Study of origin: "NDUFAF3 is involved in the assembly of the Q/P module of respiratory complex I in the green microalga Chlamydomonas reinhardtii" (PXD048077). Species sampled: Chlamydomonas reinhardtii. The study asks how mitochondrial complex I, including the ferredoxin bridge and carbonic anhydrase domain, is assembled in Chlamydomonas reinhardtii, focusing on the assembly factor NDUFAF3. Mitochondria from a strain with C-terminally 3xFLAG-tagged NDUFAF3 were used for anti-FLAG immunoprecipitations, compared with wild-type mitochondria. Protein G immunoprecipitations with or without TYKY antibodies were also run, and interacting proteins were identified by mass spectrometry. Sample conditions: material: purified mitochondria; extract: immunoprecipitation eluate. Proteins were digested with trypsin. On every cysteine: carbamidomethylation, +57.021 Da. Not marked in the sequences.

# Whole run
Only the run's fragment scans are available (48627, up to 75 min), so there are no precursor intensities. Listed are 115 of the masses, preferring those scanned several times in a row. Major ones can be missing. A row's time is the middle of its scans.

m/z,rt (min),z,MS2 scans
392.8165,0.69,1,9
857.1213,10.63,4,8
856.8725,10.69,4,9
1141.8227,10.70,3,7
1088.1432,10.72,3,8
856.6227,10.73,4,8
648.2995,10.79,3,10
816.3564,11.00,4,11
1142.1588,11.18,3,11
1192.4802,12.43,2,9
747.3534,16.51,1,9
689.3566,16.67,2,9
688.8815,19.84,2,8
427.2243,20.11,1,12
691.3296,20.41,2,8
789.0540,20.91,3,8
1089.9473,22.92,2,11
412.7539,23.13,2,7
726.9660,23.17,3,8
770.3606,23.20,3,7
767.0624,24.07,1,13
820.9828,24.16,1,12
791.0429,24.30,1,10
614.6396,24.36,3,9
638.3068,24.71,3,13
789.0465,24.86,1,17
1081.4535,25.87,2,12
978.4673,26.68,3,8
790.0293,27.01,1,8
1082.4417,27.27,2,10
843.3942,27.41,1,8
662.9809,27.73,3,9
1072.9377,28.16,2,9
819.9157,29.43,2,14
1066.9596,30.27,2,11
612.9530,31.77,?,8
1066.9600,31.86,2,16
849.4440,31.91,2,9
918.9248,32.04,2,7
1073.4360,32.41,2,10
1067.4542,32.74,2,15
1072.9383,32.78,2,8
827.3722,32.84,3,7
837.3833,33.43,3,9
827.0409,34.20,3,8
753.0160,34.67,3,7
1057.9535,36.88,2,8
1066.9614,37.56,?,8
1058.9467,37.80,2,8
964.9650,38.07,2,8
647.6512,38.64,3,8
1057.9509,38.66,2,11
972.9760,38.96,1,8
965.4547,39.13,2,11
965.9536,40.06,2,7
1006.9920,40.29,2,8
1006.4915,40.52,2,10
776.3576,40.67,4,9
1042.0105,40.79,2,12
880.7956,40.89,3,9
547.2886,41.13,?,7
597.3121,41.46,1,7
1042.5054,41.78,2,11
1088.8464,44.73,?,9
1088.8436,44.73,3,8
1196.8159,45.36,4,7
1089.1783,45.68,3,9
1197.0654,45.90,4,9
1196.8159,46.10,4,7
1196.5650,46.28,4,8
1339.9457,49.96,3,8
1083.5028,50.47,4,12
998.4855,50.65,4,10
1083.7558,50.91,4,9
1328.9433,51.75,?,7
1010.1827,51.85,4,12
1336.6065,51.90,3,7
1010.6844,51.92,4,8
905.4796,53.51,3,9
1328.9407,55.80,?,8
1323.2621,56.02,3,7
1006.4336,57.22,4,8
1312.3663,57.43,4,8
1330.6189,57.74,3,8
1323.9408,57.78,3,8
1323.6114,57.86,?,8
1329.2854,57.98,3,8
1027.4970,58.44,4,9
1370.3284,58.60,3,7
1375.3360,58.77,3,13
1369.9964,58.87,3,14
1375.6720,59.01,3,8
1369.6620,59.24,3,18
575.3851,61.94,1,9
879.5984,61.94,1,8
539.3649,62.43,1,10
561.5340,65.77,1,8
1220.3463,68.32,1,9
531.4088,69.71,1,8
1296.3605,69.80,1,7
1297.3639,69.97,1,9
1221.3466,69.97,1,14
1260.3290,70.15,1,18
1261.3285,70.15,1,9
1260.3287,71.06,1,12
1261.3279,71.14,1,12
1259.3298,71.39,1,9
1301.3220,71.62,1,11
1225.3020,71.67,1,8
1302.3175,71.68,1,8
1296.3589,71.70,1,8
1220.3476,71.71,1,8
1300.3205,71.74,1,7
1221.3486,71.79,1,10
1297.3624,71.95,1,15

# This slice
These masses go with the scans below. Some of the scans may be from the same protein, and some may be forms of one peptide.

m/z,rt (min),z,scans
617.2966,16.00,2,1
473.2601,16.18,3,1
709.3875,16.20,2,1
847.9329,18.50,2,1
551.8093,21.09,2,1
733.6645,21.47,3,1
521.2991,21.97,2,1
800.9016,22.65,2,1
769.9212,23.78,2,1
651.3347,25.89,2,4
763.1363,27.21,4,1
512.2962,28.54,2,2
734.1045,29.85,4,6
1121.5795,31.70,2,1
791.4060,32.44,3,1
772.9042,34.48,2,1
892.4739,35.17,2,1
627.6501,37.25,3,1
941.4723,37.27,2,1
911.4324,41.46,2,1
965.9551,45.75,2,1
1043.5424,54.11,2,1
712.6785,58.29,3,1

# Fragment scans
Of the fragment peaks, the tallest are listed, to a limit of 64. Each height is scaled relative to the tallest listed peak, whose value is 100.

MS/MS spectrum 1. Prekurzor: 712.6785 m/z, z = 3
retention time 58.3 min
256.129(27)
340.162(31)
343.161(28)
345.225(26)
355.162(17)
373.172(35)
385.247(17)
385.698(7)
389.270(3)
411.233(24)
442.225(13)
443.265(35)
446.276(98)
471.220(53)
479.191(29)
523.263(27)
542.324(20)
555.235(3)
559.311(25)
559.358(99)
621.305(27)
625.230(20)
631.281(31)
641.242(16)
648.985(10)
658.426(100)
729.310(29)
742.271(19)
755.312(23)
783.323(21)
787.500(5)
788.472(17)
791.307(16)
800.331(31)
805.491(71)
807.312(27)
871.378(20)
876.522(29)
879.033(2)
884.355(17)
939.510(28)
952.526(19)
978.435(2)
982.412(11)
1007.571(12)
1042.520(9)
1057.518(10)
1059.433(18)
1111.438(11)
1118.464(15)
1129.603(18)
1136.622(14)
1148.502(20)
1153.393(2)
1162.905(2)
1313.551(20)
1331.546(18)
Likeliest peptide: AGEAAAEEAAEEMAFVLTAVR
Conf.: confident
From: Prolyl endopeptidase-like (CHLRE_12g485500v5, A0A2K3D1Q8)
Fragment matches: 343.16 int(EAAA) | 345.23 y3 | 385.25 int(VLTA) | 446.28 y4 | 471.22 b6 | 542.32 y5-NH3 | 559.36 y5 | 658.43 y6 | 729.31 b8 | 788.47 y7-NH3 | 800.33 b9 | 805.49 y7 | 871.38 b10 | 876.52 y8 | 982.41 b11-H2O | 1007.57 y9 | 1111.44 b12-H2O | 1136.62 y10 | 1313.55 b14-H2O | 1331.55 b14

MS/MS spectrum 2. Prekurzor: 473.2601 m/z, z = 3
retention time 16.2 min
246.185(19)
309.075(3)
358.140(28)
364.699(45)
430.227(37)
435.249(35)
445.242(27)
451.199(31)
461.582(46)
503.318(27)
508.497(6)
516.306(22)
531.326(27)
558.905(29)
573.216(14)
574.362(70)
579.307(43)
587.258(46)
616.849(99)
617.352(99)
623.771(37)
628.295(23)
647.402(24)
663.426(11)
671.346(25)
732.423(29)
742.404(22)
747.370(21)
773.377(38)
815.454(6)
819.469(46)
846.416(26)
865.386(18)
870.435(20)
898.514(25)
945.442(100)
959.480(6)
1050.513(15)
Likeliest peptide: GGAGDIKSSAAASVVK
Conf.: confident
From: Uncharacterized protein (CHLRE_12g509750v5, A8IKI9)
Fragment matches: 246.19 y2 | 358.14 b5 | 435.25 y14 3+ | 503.32 y5 | 574.36 y6 | 616.85 y13 2+ | 617.35 y13 2+ M+1 | 732.42 y8 | 773.38 b9 | 819.47 y9

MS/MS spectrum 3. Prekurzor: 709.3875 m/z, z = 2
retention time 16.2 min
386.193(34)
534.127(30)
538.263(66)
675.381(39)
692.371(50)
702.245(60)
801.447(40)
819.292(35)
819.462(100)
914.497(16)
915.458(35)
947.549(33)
Likeliest peptide: GGAGDIKSSAAASVVK
Conf.: tentative
From: Uncharacterized protein (CHLRE_12g509750v5, A8IKI9), if the peptide is right
Fragment matches: 801.45 y9-H2O | 819.46 y9 | 915.46 b11 | 947.55 y10

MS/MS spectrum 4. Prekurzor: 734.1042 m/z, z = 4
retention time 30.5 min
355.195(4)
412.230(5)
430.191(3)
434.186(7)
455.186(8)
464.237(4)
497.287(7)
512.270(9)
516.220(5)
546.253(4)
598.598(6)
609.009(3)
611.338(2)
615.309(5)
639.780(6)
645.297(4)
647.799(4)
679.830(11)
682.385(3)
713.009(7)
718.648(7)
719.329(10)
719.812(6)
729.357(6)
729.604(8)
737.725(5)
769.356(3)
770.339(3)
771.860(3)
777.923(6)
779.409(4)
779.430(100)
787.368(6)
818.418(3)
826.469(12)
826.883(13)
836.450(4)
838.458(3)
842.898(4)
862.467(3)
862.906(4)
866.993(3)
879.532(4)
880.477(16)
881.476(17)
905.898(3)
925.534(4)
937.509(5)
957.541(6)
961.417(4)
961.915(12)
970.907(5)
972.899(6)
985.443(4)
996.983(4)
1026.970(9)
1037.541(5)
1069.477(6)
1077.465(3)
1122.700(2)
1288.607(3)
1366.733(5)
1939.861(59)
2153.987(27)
Likeliest peptide: unknown

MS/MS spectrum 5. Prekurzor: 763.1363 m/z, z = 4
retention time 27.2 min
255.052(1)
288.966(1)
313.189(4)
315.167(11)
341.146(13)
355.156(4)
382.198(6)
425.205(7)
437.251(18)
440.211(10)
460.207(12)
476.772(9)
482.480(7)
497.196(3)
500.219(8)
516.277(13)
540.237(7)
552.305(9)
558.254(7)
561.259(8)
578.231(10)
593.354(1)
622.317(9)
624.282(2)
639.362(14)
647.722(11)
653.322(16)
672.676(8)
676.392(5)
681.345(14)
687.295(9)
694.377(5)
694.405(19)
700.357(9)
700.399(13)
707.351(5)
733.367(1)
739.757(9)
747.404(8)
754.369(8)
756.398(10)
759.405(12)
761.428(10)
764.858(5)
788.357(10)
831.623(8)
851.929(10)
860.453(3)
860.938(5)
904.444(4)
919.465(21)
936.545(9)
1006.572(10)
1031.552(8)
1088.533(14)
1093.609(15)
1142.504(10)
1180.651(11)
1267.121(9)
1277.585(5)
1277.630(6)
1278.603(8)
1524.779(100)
Likeliest peptide: SVALQEAGTTPSTSGQEQPSSAQLTPAHLR
Conf.: fairly confident
From: Small ribosomal subunit protein mS29 (CHLRE_03g176700v5, A0A2K3DXG4)
Fragment matches: 313.19 int(ALQ) | 558.25 int(PSTSGQ) | 593.35 y5 | 639.36 y12 2+ | 676.39 y6-H2O | 681.35 b7-H2O | 694.38 y13-H2O 2+ | 694.41 y6 | 756.40 b8 | 759.41 y14-NH3 2+ | 851.93 y16-NH3 2+ | 860.45 y16 2+ | 1006.57 y9 | 1088.53 y21-NH3 2+ | 1093.61 y10 | 1180.65 y11 | 1267.12 y25-H2O 2+

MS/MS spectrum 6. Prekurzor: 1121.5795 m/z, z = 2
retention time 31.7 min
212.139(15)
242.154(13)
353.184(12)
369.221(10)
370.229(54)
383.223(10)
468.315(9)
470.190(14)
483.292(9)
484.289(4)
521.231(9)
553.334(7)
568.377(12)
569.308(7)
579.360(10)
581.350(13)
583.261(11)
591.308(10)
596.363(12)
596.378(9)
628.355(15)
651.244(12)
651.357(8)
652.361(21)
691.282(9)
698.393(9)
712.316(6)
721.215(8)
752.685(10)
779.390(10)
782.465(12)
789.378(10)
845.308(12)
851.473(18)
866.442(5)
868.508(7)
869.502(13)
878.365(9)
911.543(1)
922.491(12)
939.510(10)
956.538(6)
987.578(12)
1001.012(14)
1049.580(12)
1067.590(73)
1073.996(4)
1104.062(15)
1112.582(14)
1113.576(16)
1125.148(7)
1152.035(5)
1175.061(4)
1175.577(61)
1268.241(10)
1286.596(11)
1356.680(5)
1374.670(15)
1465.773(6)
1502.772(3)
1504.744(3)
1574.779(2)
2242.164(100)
Likeliest peptide: QLQLLGSGAAQPPDSQPGQPPR
Conf.: fairly confident
From: Small ribosomal subunit protein mS29 (CHLRE_03g176700v5, A0A2K3DXG4)
Fragment matches: 242.15 b2 | 353.18 b3-NH3 | 369.22 y3 | 468.32 int(LQLL) | 483.29 b4 | 568.38 a5 | 579.36 b5-NH3 | 596.38 b5 | 651.36 y6 | 851.47 b9-NH3 | 866.44 y8 | 922.49 b10-NH3 | 939.51 b10 | 1001.01 y20 2+ | 1049.58 b11-H2O | 1067.59 b11 | 1112.58 p-H2O 2+ | 1175.58 y11 | 1286.60 y12-NH3 | 1356.68 y13-H2O | 1374.67 y13 | 1574.78 b16-NH3 | 2242.16 p

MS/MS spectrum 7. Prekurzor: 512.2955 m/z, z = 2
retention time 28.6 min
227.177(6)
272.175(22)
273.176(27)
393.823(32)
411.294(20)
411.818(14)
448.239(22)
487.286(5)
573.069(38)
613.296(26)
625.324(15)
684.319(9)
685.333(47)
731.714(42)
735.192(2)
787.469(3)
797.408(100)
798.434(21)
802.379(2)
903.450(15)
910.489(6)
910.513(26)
Likeliest peptide: LLLAEPDPR
Conf.: confident
From: Prolyl endopeptidase-like (CHLRE_12g485500v5, A0A2K3D1Q8)
Fragment matches: 227.18 b2 | 272.18 y2 | 411.29 b4 | 613.30 y5 | 684.32 y6 | 797.41 y7 | 910.49 y8

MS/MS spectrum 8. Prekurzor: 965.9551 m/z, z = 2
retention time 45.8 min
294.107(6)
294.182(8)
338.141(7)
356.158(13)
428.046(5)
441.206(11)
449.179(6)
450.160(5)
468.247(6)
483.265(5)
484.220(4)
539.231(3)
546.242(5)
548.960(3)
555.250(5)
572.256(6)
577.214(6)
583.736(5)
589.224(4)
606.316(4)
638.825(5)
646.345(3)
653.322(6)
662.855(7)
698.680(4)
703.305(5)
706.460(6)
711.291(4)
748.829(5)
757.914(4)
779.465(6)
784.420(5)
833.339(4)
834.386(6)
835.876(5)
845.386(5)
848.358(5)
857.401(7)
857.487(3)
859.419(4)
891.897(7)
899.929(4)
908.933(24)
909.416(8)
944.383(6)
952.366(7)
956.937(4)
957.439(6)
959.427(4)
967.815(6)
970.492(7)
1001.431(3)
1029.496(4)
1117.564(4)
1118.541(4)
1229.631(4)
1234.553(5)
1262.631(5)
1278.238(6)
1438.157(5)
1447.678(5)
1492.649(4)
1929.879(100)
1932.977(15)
Likeliest peptide: NPGSQADGSFLGFTEEFK
Conf.: fairly confident
From: Chlorophyll a-b binding protein, chloroplastic (LhcI-7, Q75VY4)
Fragment matches: 294.18 y2 | 338.14 b4-H2O | 356.16 b4 | 484.22 b5 | 555.25 b6 | 653.32 y5 | 857.40 y7 | 899.93 y17-H2O 2+ | 908.93 y17 2+ | 944.38 b10-NH3 | 956.94 p-H2O 2+ | 957.44 p-NH3 2+ | 970.49 y8 | 1117.56 y9 | 1447.68 y13

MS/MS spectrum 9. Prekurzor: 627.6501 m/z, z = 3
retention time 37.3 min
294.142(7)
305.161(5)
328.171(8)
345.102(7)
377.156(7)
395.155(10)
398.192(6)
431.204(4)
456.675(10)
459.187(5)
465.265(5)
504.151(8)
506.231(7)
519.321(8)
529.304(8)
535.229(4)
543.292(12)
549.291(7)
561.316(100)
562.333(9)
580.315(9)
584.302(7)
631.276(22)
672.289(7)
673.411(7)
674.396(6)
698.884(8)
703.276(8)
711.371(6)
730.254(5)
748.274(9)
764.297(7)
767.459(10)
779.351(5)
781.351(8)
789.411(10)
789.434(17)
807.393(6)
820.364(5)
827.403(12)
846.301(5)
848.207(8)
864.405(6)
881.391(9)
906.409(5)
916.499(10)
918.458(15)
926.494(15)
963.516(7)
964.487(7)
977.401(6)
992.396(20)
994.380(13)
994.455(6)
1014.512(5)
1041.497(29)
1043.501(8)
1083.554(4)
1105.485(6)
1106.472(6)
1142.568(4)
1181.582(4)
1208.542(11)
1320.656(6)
Likeliest peptide: DVVKSYDGVEDIPAAFR
Conf.: fairly confident
From: Mitochondrial import inner membrane translocase subunit TIM50 (CHLRE_12g505950v5, A0A2K3D2X2)
Fragment matches: 305.16 y2-NH3 | 529.30 b5 | 561.32 y5 | 674.40 y6 | 789.43 y7 | 807.39 b7 | 864.41 b8 | 918.46 y8 | 1320.66 b12

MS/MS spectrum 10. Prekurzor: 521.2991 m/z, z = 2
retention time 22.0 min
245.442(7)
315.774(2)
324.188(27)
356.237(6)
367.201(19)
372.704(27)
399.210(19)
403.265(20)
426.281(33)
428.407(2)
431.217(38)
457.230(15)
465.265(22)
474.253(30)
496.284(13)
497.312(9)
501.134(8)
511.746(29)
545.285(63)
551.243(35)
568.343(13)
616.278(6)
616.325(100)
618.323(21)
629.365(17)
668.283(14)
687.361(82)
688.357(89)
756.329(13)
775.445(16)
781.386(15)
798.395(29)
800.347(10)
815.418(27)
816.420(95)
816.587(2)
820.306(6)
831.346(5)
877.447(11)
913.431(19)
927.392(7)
Likeliest peptide: LIQAAAPAMR
Conf.: confident
From: Uncharacterized protein (CHLRE_03g213313v5, A8JBX4)
Fragment matches: 457.23 y4-NH3 | 474.25 y4 | 497.31 b5 | 545.29 y5 | 568.34 b6 | 616.33 y6 | 687.36 y7 | 798.40 y8-NH3 | 815.42 y8

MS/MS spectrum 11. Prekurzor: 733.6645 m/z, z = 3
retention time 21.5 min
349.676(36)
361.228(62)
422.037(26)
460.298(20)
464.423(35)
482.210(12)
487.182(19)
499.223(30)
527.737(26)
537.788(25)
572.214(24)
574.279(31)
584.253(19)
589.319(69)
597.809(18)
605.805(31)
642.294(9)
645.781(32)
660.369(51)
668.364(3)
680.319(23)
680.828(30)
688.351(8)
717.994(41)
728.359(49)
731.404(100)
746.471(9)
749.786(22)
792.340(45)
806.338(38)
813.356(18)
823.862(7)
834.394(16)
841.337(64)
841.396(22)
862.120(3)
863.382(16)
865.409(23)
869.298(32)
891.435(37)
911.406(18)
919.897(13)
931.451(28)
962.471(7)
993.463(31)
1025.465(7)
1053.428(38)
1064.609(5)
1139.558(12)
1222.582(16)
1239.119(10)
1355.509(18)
Likeliest peptide: ALCHAGACPDPSACAAEVSVR
Conf.: confident
From: NF-X1-type domain-containing protein (CHLRE_03g163200v5, A0A2K3DWI9)
Fragment matches: 482.21 b4 | 589.32 y5 | 645.78 b13-H2O 2+ | 660.37 y6 | 731.40 y7 | 823.86 y16 2+ | 841.34 b8 | 891.44 y8 | 919.90 b18 2+ | 962.47 y9 | 1053.43 b10

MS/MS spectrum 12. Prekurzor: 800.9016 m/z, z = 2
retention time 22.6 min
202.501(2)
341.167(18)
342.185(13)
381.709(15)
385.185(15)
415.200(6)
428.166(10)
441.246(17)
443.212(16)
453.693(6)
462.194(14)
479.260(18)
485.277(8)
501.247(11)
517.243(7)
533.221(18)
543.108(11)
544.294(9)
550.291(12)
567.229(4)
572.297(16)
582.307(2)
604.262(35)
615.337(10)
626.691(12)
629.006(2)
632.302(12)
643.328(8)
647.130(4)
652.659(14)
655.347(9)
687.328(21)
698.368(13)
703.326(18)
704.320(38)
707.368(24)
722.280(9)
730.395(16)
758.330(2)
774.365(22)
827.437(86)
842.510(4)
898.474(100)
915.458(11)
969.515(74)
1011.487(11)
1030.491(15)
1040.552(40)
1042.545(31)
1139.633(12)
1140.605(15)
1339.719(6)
Likeliest peptide: MMAGAVAAAPSASPAAAR
Conf.: fairly confident
From: Uncharacterized protein (CHLRE_06g278167v5, A0A2K3DP09)
Fragment matches: 485.28 y5 | 632.30 b7 | 703.33 b8 | 730.40 y8 | 774.37 b9 | 827.44 y9 | 898.47 y10 | 969.52 y11 | 1011.49 b12-H2O | 1040.55 y12 | 1139.63 y13

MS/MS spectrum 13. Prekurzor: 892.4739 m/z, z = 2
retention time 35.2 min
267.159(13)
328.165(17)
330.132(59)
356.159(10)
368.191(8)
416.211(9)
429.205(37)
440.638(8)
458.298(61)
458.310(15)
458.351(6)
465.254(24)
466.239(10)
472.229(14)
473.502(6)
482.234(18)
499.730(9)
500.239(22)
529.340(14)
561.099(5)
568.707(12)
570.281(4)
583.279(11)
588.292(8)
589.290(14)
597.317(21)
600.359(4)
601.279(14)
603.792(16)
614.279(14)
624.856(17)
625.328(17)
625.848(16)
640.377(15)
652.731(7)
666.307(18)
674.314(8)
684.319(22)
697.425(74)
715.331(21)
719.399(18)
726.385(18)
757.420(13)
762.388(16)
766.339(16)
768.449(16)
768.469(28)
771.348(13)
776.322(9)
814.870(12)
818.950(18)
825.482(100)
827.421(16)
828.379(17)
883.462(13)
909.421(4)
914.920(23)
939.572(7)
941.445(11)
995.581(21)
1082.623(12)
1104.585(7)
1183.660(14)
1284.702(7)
Likeliest peptide: (+42.01)-SAEVATTSGLGAPAAPTLK
Conf.: confident
From: Uncharacterized protein (CHLRE_12g552900v5, A0A2K3D611)
Fragment matches: 330.13 b3 | 429.21 b4 | 458.30 y4 | 482.23 b5-H2O | 500.24 b5 | 529.34 y5 | 583.28 b6-H2O | 601.28 b6 | 684.32 b7-H2O | 697.43 y7 | 719.40 y16-NH3 2+ | 768.47 y8 | 771.35 b8-H2O | 818.95 y18-H2O 2+ | 825.48 y9 | 828.38 b9-H2O | 883.46 p-H2O 2+ | 941.45 b10-H2O | 995.58 y11 | 1082.62 y12 | 1183.66 y13 | 1284.70 y14

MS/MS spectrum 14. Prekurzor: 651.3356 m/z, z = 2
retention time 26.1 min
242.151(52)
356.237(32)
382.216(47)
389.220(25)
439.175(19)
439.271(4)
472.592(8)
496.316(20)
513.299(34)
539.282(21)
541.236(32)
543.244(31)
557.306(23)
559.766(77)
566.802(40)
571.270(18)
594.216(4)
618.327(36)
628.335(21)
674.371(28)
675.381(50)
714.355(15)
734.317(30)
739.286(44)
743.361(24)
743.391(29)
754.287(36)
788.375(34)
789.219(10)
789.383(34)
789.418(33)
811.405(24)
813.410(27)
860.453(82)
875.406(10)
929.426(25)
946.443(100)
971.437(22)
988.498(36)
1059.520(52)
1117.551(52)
Likeliest peptide: AAVLASCALGDPR via the M+1 peak
Conf.: confident
From: Prolyl endopeptidase-like (CHLRE_12g485500v5, A0A2K3D1Q8)
Fragment matches: 242.15 b3 | 513.30 b6 | 557.31 y5 | 628.34 y6 | 788.38 y7 | 789.38 y7 M+1 | 875.41 y8 | 929.43 y9-NH3 | 946.44 y9 | 1059.52 y10

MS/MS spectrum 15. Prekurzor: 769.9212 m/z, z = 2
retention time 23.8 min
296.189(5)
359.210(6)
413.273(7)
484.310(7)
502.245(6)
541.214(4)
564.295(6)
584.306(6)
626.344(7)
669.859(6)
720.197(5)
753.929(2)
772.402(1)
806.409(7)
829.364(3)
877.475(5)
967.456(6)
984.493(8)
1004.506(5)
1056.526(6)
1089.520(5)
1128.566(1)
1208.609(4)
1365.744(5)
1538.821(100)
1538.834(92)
Likeliest peptide: SLLVAAPDEAGRPSR
Conf.: fairly confident
From: Prolyl endopeptidase-like (CHLRE_12g485500v5, A0A2K3D1Q8)
Fragment matches: 359.21 y3 | 413.27 b4 | 484.31 b5 | 626.34 y6-NH3 | 669.86 y13 2+ | 772.40 y7 | 967.46 y9-NH3 | 984.49 y9 | 1208.61 y12-NH3 | 1538.82 p

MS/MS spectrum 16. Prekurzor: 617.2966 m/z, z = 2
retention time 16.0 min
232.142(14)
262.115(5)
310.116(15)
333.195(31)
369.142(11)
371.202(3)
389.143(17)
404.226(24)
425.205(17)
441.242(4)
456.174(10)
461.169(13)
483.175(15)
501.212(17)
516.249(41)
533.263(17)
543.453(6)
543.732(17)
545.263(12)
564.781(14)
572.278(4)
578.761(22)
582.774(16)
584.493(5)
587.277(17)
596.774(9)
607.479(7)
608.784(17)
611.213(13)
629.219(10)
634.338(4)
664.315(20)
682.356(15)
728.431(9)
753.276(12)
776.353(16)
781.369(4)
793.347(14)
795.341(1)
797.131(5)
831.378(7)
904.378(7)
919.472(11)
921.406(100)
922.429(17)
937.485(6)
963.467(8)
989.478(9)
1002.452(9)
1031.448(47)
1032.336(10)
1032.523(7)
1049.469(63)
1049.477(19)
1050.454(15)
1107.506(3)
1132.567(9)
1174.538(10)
Likeliest peptide: ALQQEMEATGR
Conf.: confident
From: Small ribosomal subunit protein mS29 (CHLRE_03g176700v5, A0A2K3DXG4)
Fragment matches: 232.14 y2 | 404.23 y4 | 441.24 b4 | 461.17 int(EMEA) | 516.25 y5-NH3 | 533.26 y5 | 608.78 p-NH3 2+ | 664.32 y6 | 793.35 y7 | 904.38 y8-NH3 | 921.41 y8 | 1002.45 b9 | 1031.45 y9-H2O | 1049.47 y9

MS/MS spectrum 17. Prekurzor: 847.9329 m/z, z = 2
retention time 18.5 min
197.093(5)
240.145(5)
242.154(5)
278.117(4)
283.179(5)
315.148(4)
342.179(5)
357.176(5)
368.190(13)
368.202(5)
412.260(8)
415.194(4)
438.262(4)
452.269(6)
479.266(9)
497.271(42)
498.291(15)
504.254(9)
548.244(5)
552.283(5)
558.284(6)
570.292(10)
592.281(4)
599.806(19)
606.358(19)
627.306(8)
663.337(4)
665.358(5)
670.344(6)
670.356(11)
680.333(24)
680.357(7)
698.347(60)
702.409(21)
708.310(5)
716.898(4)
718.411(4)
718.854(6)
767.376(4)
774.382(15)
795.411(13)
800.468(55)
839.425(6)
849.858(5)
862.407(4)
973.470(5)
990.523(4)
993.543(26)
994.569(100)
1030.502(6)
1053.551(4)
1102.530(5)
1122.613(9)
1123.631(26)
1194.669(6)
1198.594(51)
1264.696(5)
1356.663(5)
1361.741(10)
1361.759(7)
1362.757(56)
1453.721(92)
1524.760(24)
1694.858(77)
Likeliest peptide: GLAPSAPAGGAAGGGVAGGSGR
Conf.: fairly confident
From: Nuclear pore protein (CHLRE_17g717800v5, A0A2K3CQ27)
Fragment matches: 242.15 b3 | 479.27 b6-H2O | 497.27 b6 | 504.25 y6 | 599.81 y16 2+ | 665.36 b8 | 718.85 y19-NH3 2+ | 774.38 y10 | 839.43 p-NH3 2+ | 973.47 y13 | 1030.50 y14 | 1198.59 y16 | 1356.66 y18 | 1453.72 y19 | 1524.76 y20 | 1694.86 p

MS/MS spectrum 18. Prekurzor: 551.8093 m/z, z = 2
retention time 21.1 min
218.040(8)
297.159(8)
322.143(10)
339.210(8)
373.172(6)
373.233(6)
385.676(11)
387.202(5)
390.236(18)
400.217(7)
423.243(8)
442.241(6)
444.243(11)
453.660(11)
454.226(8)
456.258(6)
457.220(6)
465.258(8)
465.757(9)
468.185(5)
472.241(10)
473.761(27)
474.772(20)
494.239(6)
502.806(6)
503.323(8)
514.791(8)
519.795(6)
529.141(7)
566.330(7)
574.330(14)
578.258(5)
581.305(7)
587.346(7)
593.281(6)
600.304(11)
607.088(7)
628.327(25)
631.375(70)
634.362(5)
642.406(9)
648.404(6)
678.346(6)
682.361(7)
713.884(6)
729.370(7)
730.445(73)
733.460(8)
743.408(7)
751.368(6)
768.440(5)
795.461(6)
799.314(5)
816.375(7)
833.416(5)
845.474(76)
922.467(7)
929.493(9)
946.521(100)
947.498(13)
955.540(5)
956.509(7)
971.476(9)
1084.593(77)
Likeliest peptide: GVTDVQLATAK
Conf.: confident
From: Uncharacterized protein (CHLRE_12g509750v5, A8IKI9)
Fragment matches: 373.17 b4 | 390.24 y4 | 423.24 y8 2+ | 444.24 a5 | 454.23 b5-H2O | 465.26 y9-NH3 2+ | 465.76 y9-NH3 2+ M+1 | 472.24 b5 | 473.76 y9 2+ | 503.32 y5 | 514.79 y10-NH3 2+ | 600.30 b6 | 631.38 y6 | 730.45 y7 | 845.47 y8 | 929.49 y9-NH3 | 946.52 y9 | 956.51 b10

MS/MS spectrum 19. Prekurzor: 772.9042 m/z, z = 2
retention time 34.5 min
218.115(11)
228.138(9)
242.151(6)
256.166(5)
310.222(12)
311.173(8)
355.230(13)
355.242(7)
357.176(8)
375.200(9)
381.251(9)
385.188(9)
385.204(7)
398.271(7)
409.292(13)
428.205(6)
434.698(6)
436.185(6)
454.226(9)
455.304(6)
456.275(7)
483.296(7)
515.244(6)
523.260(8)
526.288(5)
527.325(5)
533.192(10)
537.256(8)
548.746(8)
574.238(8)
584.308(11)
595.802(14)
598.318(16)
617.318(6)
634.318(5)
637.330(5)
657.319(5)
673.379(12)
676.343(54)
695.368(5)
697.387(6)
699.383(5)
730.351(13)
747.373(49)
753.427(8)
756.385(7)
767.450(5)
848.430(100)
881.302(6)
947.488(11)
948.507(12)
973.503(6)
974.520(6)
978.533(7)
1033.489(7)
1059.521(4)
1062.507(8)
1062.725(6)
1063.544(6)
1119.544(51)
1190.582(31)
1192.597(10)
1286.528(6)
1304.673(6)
Likeliest peptide: AVALAGDVTAPGFAER
Conf.: confident
From: Uncharacterized protein (CHLRE_03g213313v5, A8JBX4)
Fragment matches: 242.15 b3 | 256.17 int(ALA) | 355.23 b4 | 357.18 int(LAGD) | 375.20 y3 | 483.30 b6 | 523.26 y10-NH3 2+ | 595.80 y12 2+ | 598.32 b7 | 676.34 y6 | 697.39 b8 | 730.35 y7-NH3 | 747.37 y7 | 848.43 y8 | 947.49 y9 | 948.51 b11-H2O | 1062.51 y10 | 1119.54 y11 | 1190.58 y12

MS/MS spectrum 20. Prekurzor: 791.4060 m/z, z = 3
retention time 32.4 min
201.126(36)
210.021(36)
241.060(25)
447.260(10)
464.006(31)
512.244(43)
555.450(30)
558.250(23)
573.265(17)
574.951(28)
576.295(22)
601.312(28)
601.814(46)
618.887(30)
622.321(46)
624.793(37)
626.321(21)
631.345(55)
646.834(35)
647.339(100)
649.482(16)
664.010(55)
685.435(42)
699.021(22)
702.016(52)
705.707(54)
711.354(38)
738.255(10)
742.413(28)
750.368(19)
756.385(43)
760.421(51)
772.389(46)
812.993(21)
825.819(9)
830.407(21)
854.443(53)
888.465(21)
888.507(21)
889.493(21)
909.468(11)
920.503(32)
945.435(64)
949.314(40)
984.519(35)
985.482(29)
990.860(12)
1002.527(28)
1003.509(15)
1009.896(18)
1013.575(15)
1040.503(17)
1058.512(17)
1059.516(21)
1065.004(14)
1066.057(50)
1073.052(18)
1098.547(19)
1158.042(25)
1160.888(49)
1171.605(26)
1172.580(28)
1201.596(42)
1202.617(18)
Likeliest peptide: DLESTRDQLLAQNQLAEASAAK
Conf.: fairly confident
From: Uncharacterized protein (CHLRE_02g091900v5, A0A2K3E1D8)
Fragment matches: 201.13 a2 | 447.26 y5 | 576.30 y6 | 601.31 y12 2+ | 647.34 y7 | 742.41 y8-H2O | 760.42 y8 | 854.44 b15-H2O 2+ | 888.47 y9 | 945.44 b8 | 984.52 y10-H2O | 985.48 y10-NH3 | 1002.53 y10 | 1040.50 b9-H2O | 1058.51 b9 | 1059.52 b9 M+1 | 1171.61 b10 | 1201.60 y12

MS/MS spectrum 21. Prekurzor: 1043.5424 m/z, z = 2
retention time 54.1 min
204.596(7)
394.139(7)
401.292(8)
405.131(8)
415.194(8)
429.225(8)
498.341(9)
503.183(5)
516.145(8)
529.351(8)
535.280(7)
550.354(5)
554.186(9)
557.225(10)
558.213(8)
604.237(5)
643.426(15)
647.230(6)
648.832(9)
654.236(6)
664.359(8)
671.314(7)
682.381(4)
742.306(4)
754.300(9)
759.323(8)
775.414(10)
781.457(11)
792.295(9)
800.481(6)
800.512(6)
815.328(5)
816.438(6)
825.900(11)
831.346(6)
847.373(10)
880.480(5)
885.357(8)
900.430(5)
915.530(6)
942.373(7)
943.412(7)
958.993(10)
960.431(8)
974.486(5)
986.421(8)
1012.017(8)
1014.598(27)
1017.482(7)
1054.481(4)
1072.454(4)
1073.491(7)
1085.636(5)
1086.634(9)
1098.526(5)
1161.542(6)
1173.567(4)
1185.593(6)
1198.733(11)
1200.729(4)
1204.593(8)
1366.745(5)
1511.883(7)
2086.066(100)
Likeliest peptide: GLSSDDNAQLAVDSALQLIR
Conf.: fairly confident
From: Small ribosomal subunit protein mS29 (CHLRE_03g176700v5, A0A2K3DXG4)
Fragment matches: 401.29 y3 | 529.35 y4 | 557.23 b6-H2O | 742.31 b8-H2O | 800.51 y7 | 915.53 y8 | 1014.60 y9 | 1054.48 b11-H2O | 1085.64 y10 | 1198.73 y11 | 1511.88 y14

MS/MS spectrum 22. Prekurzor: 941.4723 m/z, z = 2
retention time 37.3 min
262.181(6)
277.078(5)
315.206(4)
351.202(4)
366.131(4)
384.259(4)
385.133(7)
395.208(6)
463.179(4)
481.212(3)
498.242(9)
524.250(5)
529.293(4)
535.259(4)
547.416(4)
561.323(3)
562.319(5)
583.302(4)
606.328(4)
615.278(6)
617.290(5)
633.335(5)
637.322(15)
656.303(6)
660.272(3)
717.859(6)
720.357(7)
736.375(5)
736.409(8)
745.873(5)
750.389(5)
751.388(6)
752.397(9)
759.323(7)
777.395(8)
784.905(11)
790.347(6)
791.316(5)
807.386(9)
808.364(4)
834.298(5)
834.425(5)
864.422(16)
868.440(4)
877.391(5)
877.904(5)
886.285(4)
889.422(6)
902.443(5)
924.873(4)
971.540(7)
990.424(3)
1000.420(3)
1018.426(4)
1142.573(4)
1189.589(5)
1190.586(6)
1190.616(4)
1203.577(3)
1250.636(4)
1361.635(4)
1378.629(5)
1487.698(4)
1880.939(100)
Likeliest peptide: DVVKSYDGVEDIPAAFR via the M+1 peak
Conf.: tentative
Alternative assignments: PQRGPPGGGGGGGGGGFRGGSR - doubtful
More than one peptide fits the precursor and some of the fragments.
From: Mitochondrial import inner membrane translocase subunit TIM50 (CHLRE_12g505950v5, A0A2K3D2X2), if the peptide is right
Fragment matches (best match): 529.29 b5 | 561.32 y5 | 720.36 y13 2+ | 790.35 b7-NH3 | 807.39 b7 | 864.42 b8 | 1189.59 y11 | 1190.59 y11 M+1

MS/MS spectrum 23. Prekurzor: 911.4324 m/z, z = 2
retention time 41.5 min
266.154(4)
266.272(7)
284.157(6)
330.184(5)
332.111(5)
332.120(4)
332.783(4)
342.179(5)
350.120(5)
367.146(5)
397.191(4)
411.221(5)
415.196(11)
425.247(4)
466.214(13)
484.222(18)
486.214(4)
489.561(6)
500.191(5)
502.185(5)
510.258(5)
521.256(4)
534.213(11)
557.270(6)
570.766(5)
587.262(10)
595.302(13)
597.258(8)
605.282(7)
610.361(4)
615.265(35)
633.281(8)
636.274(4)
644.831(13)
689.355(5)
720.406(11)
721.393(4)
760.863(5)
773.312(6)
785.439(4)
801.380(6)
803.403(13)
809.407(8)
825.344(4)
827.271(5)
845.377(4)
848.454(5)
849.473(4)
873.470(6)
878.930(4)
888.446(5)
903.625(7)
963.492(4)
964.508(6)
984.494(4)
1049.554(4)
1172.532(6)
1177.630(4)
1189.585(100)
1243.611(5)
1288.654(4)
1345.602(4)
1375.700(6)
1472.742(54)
Likeliest peptide: MSMPSVPEDQFVEAVR
Conf.: fairly confident
From: Branched-chain-amino-acid aminotransferase (CHLRE_05g245900v5, A0A2K3DS60)
Fragment matches: 332.11 b3-H2O | 350.12 b3 | 510.26 int(PSVPE) | 534.21 b5 | 595.30 y10 2+ | 605.28 a6 | 615.27 b6-H2O | 633.28 b6 | 644.83 y11 2+ | 720.41 y6 | 848.45 y7 | 963.49 y8 | 1189.59 y10 | 1288.65 y11 | 1375.70 y12 | 1472.74 y13

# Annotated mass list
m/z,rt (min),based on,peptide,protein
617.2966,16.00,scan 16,ALQQEMEATGR,Small ribosomal subunit protein mS29 (A0A2K3DXG4)
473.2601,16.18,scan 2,GGAGDIKSSAAASVVK,Uncharacterized protein (A8IKI9)
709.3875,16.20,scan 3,GGAGDIKSSAAASVVK (uncertain),"Uncharacterized protein (A8IKI9), if the peptide is right"
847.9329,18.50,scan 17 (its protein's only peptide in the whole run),GLAPSAPAGGAAGGGVAGGSGR,Nuclear pore protein (A0A2K3CQ27) (rests on one peptide)
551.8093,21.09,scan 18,GVTDVQLATAK,Uncharacterized protein (A8IKI9)
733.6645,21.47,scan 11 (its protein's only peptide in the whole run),ALCHAGACPDPSACAAEVSVR,NF-X1-type domain-containing protein (A0A2K3DWI9) (rests on one peptide)
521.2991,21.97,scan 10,LIQAAAPAMR,Uncharacterized protein (A8JBX4)
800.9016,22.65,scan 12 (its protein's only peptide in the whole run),MMAGAVAAAPSASPAAAR,Uncharacterized protein (A0A2K3DP09) (rests on one peptide)
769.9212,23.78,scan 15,SLLVAAPDEAGRPSR,Prolyl endopeptidase-like (A0A2K3D1Q8)
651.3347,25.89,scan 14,AAVLASCALGDPR via the M+1 peak,Prolyl endopeptidase-like (A0A2K3D1Q8)
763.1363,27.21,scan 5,SVALQEAGTTPSTSGQEQPSSAQLTPAHLR,Small ribosomal subunit protein mS29 (A0A2K3DXG4)
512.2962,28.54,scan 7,LLLAEPDPR,Prolyl endopeptidase-like (A0A2K3D1Q8)
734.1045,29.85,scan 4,unknown,-
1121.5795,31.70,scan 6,QLQLLGSGAAQPPDSQPGQPPR,Small ribosomal subunit protein mS29 (A0A2K3DXG4)
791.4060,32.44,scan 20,DLESTRDQLLAQNQLAEASAAK,Uncharacterized protein (A0A2K3E1D8)
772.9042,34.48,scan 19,AVALAGDVTAPGFAER,Uncharacterized protein (A8JBX4)
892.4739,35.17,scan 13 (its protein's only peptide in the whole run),(+42.01)-SAEVATTSGLGAPAAPTLK,Uncharacterized protein (A0A2K3D611) (rests on one peptide)
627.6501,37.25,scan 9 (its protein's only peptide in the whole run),DVVKSYDGVEDIPAAFR,Mitochondrial import inner membrane translocase subunit TIM50 (A0A2K3D2X2) (rests on one peptide)
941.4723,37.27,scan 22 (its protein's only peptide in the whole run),DVVKSYDGVEDIPAAFR via the M+1 peak (only a guess),"Mitochondrial import inner membrane translocase subunit TIM50 (A0A2K3D2X2), if the peptide is right (rests on one peptide)"
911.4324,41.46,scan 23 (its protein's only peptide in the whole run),MSMPSVPEDQFVEAVR,Branched-chain-amino-acid aminotransferase (A0A2K3DS60) (rests on one peptide)
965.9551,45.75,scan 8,NPGSQADGSFLGFTEEFK,LhcI-7
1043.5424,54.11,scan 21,GLSSDDNAQLAVDSALQLIR,Small ribosomal subunit protein mS29 (A0A2K3DXG4)
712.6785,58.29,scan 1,AGEAAAEEAAEEMAFVLTAVR,Prolyl endopeptidase-like (A0A2K3D1Q8)

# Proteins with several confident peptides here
- Scans 1, 7, 14 and 15: 4 peptides of Prolyl endopeptidase-like (CHLRE_12g485500v5, A0A2K3D1Q8). These scans cover residues 237-251, 265-273, 935-947 and 1088-1108 of its 1132 residues.
- Scans 2 and 18: 2 peptides of Uncharacterized protein (CHLRE_12g509750v5, A8IKI9). These scans cover residues 314-329 and 393-403 of its 485 residues. Scan 3 may belong here too.
- Scans 5, 6, 16 and 21: 4 peptides of Small ribosomal subunit protein mS29 (CHLRE_03g176700v5, A0A2K3DXG4). These scans cover residues 38-67, 104-114 and 287-328 of its 485 residues.
- Scans 10 and 19: 2 peptides of Uncharacterized protein (CHLRE_03g213313v5, A8JBX4). These scans cover residues 100-115 and 164-173 of its 321 residues.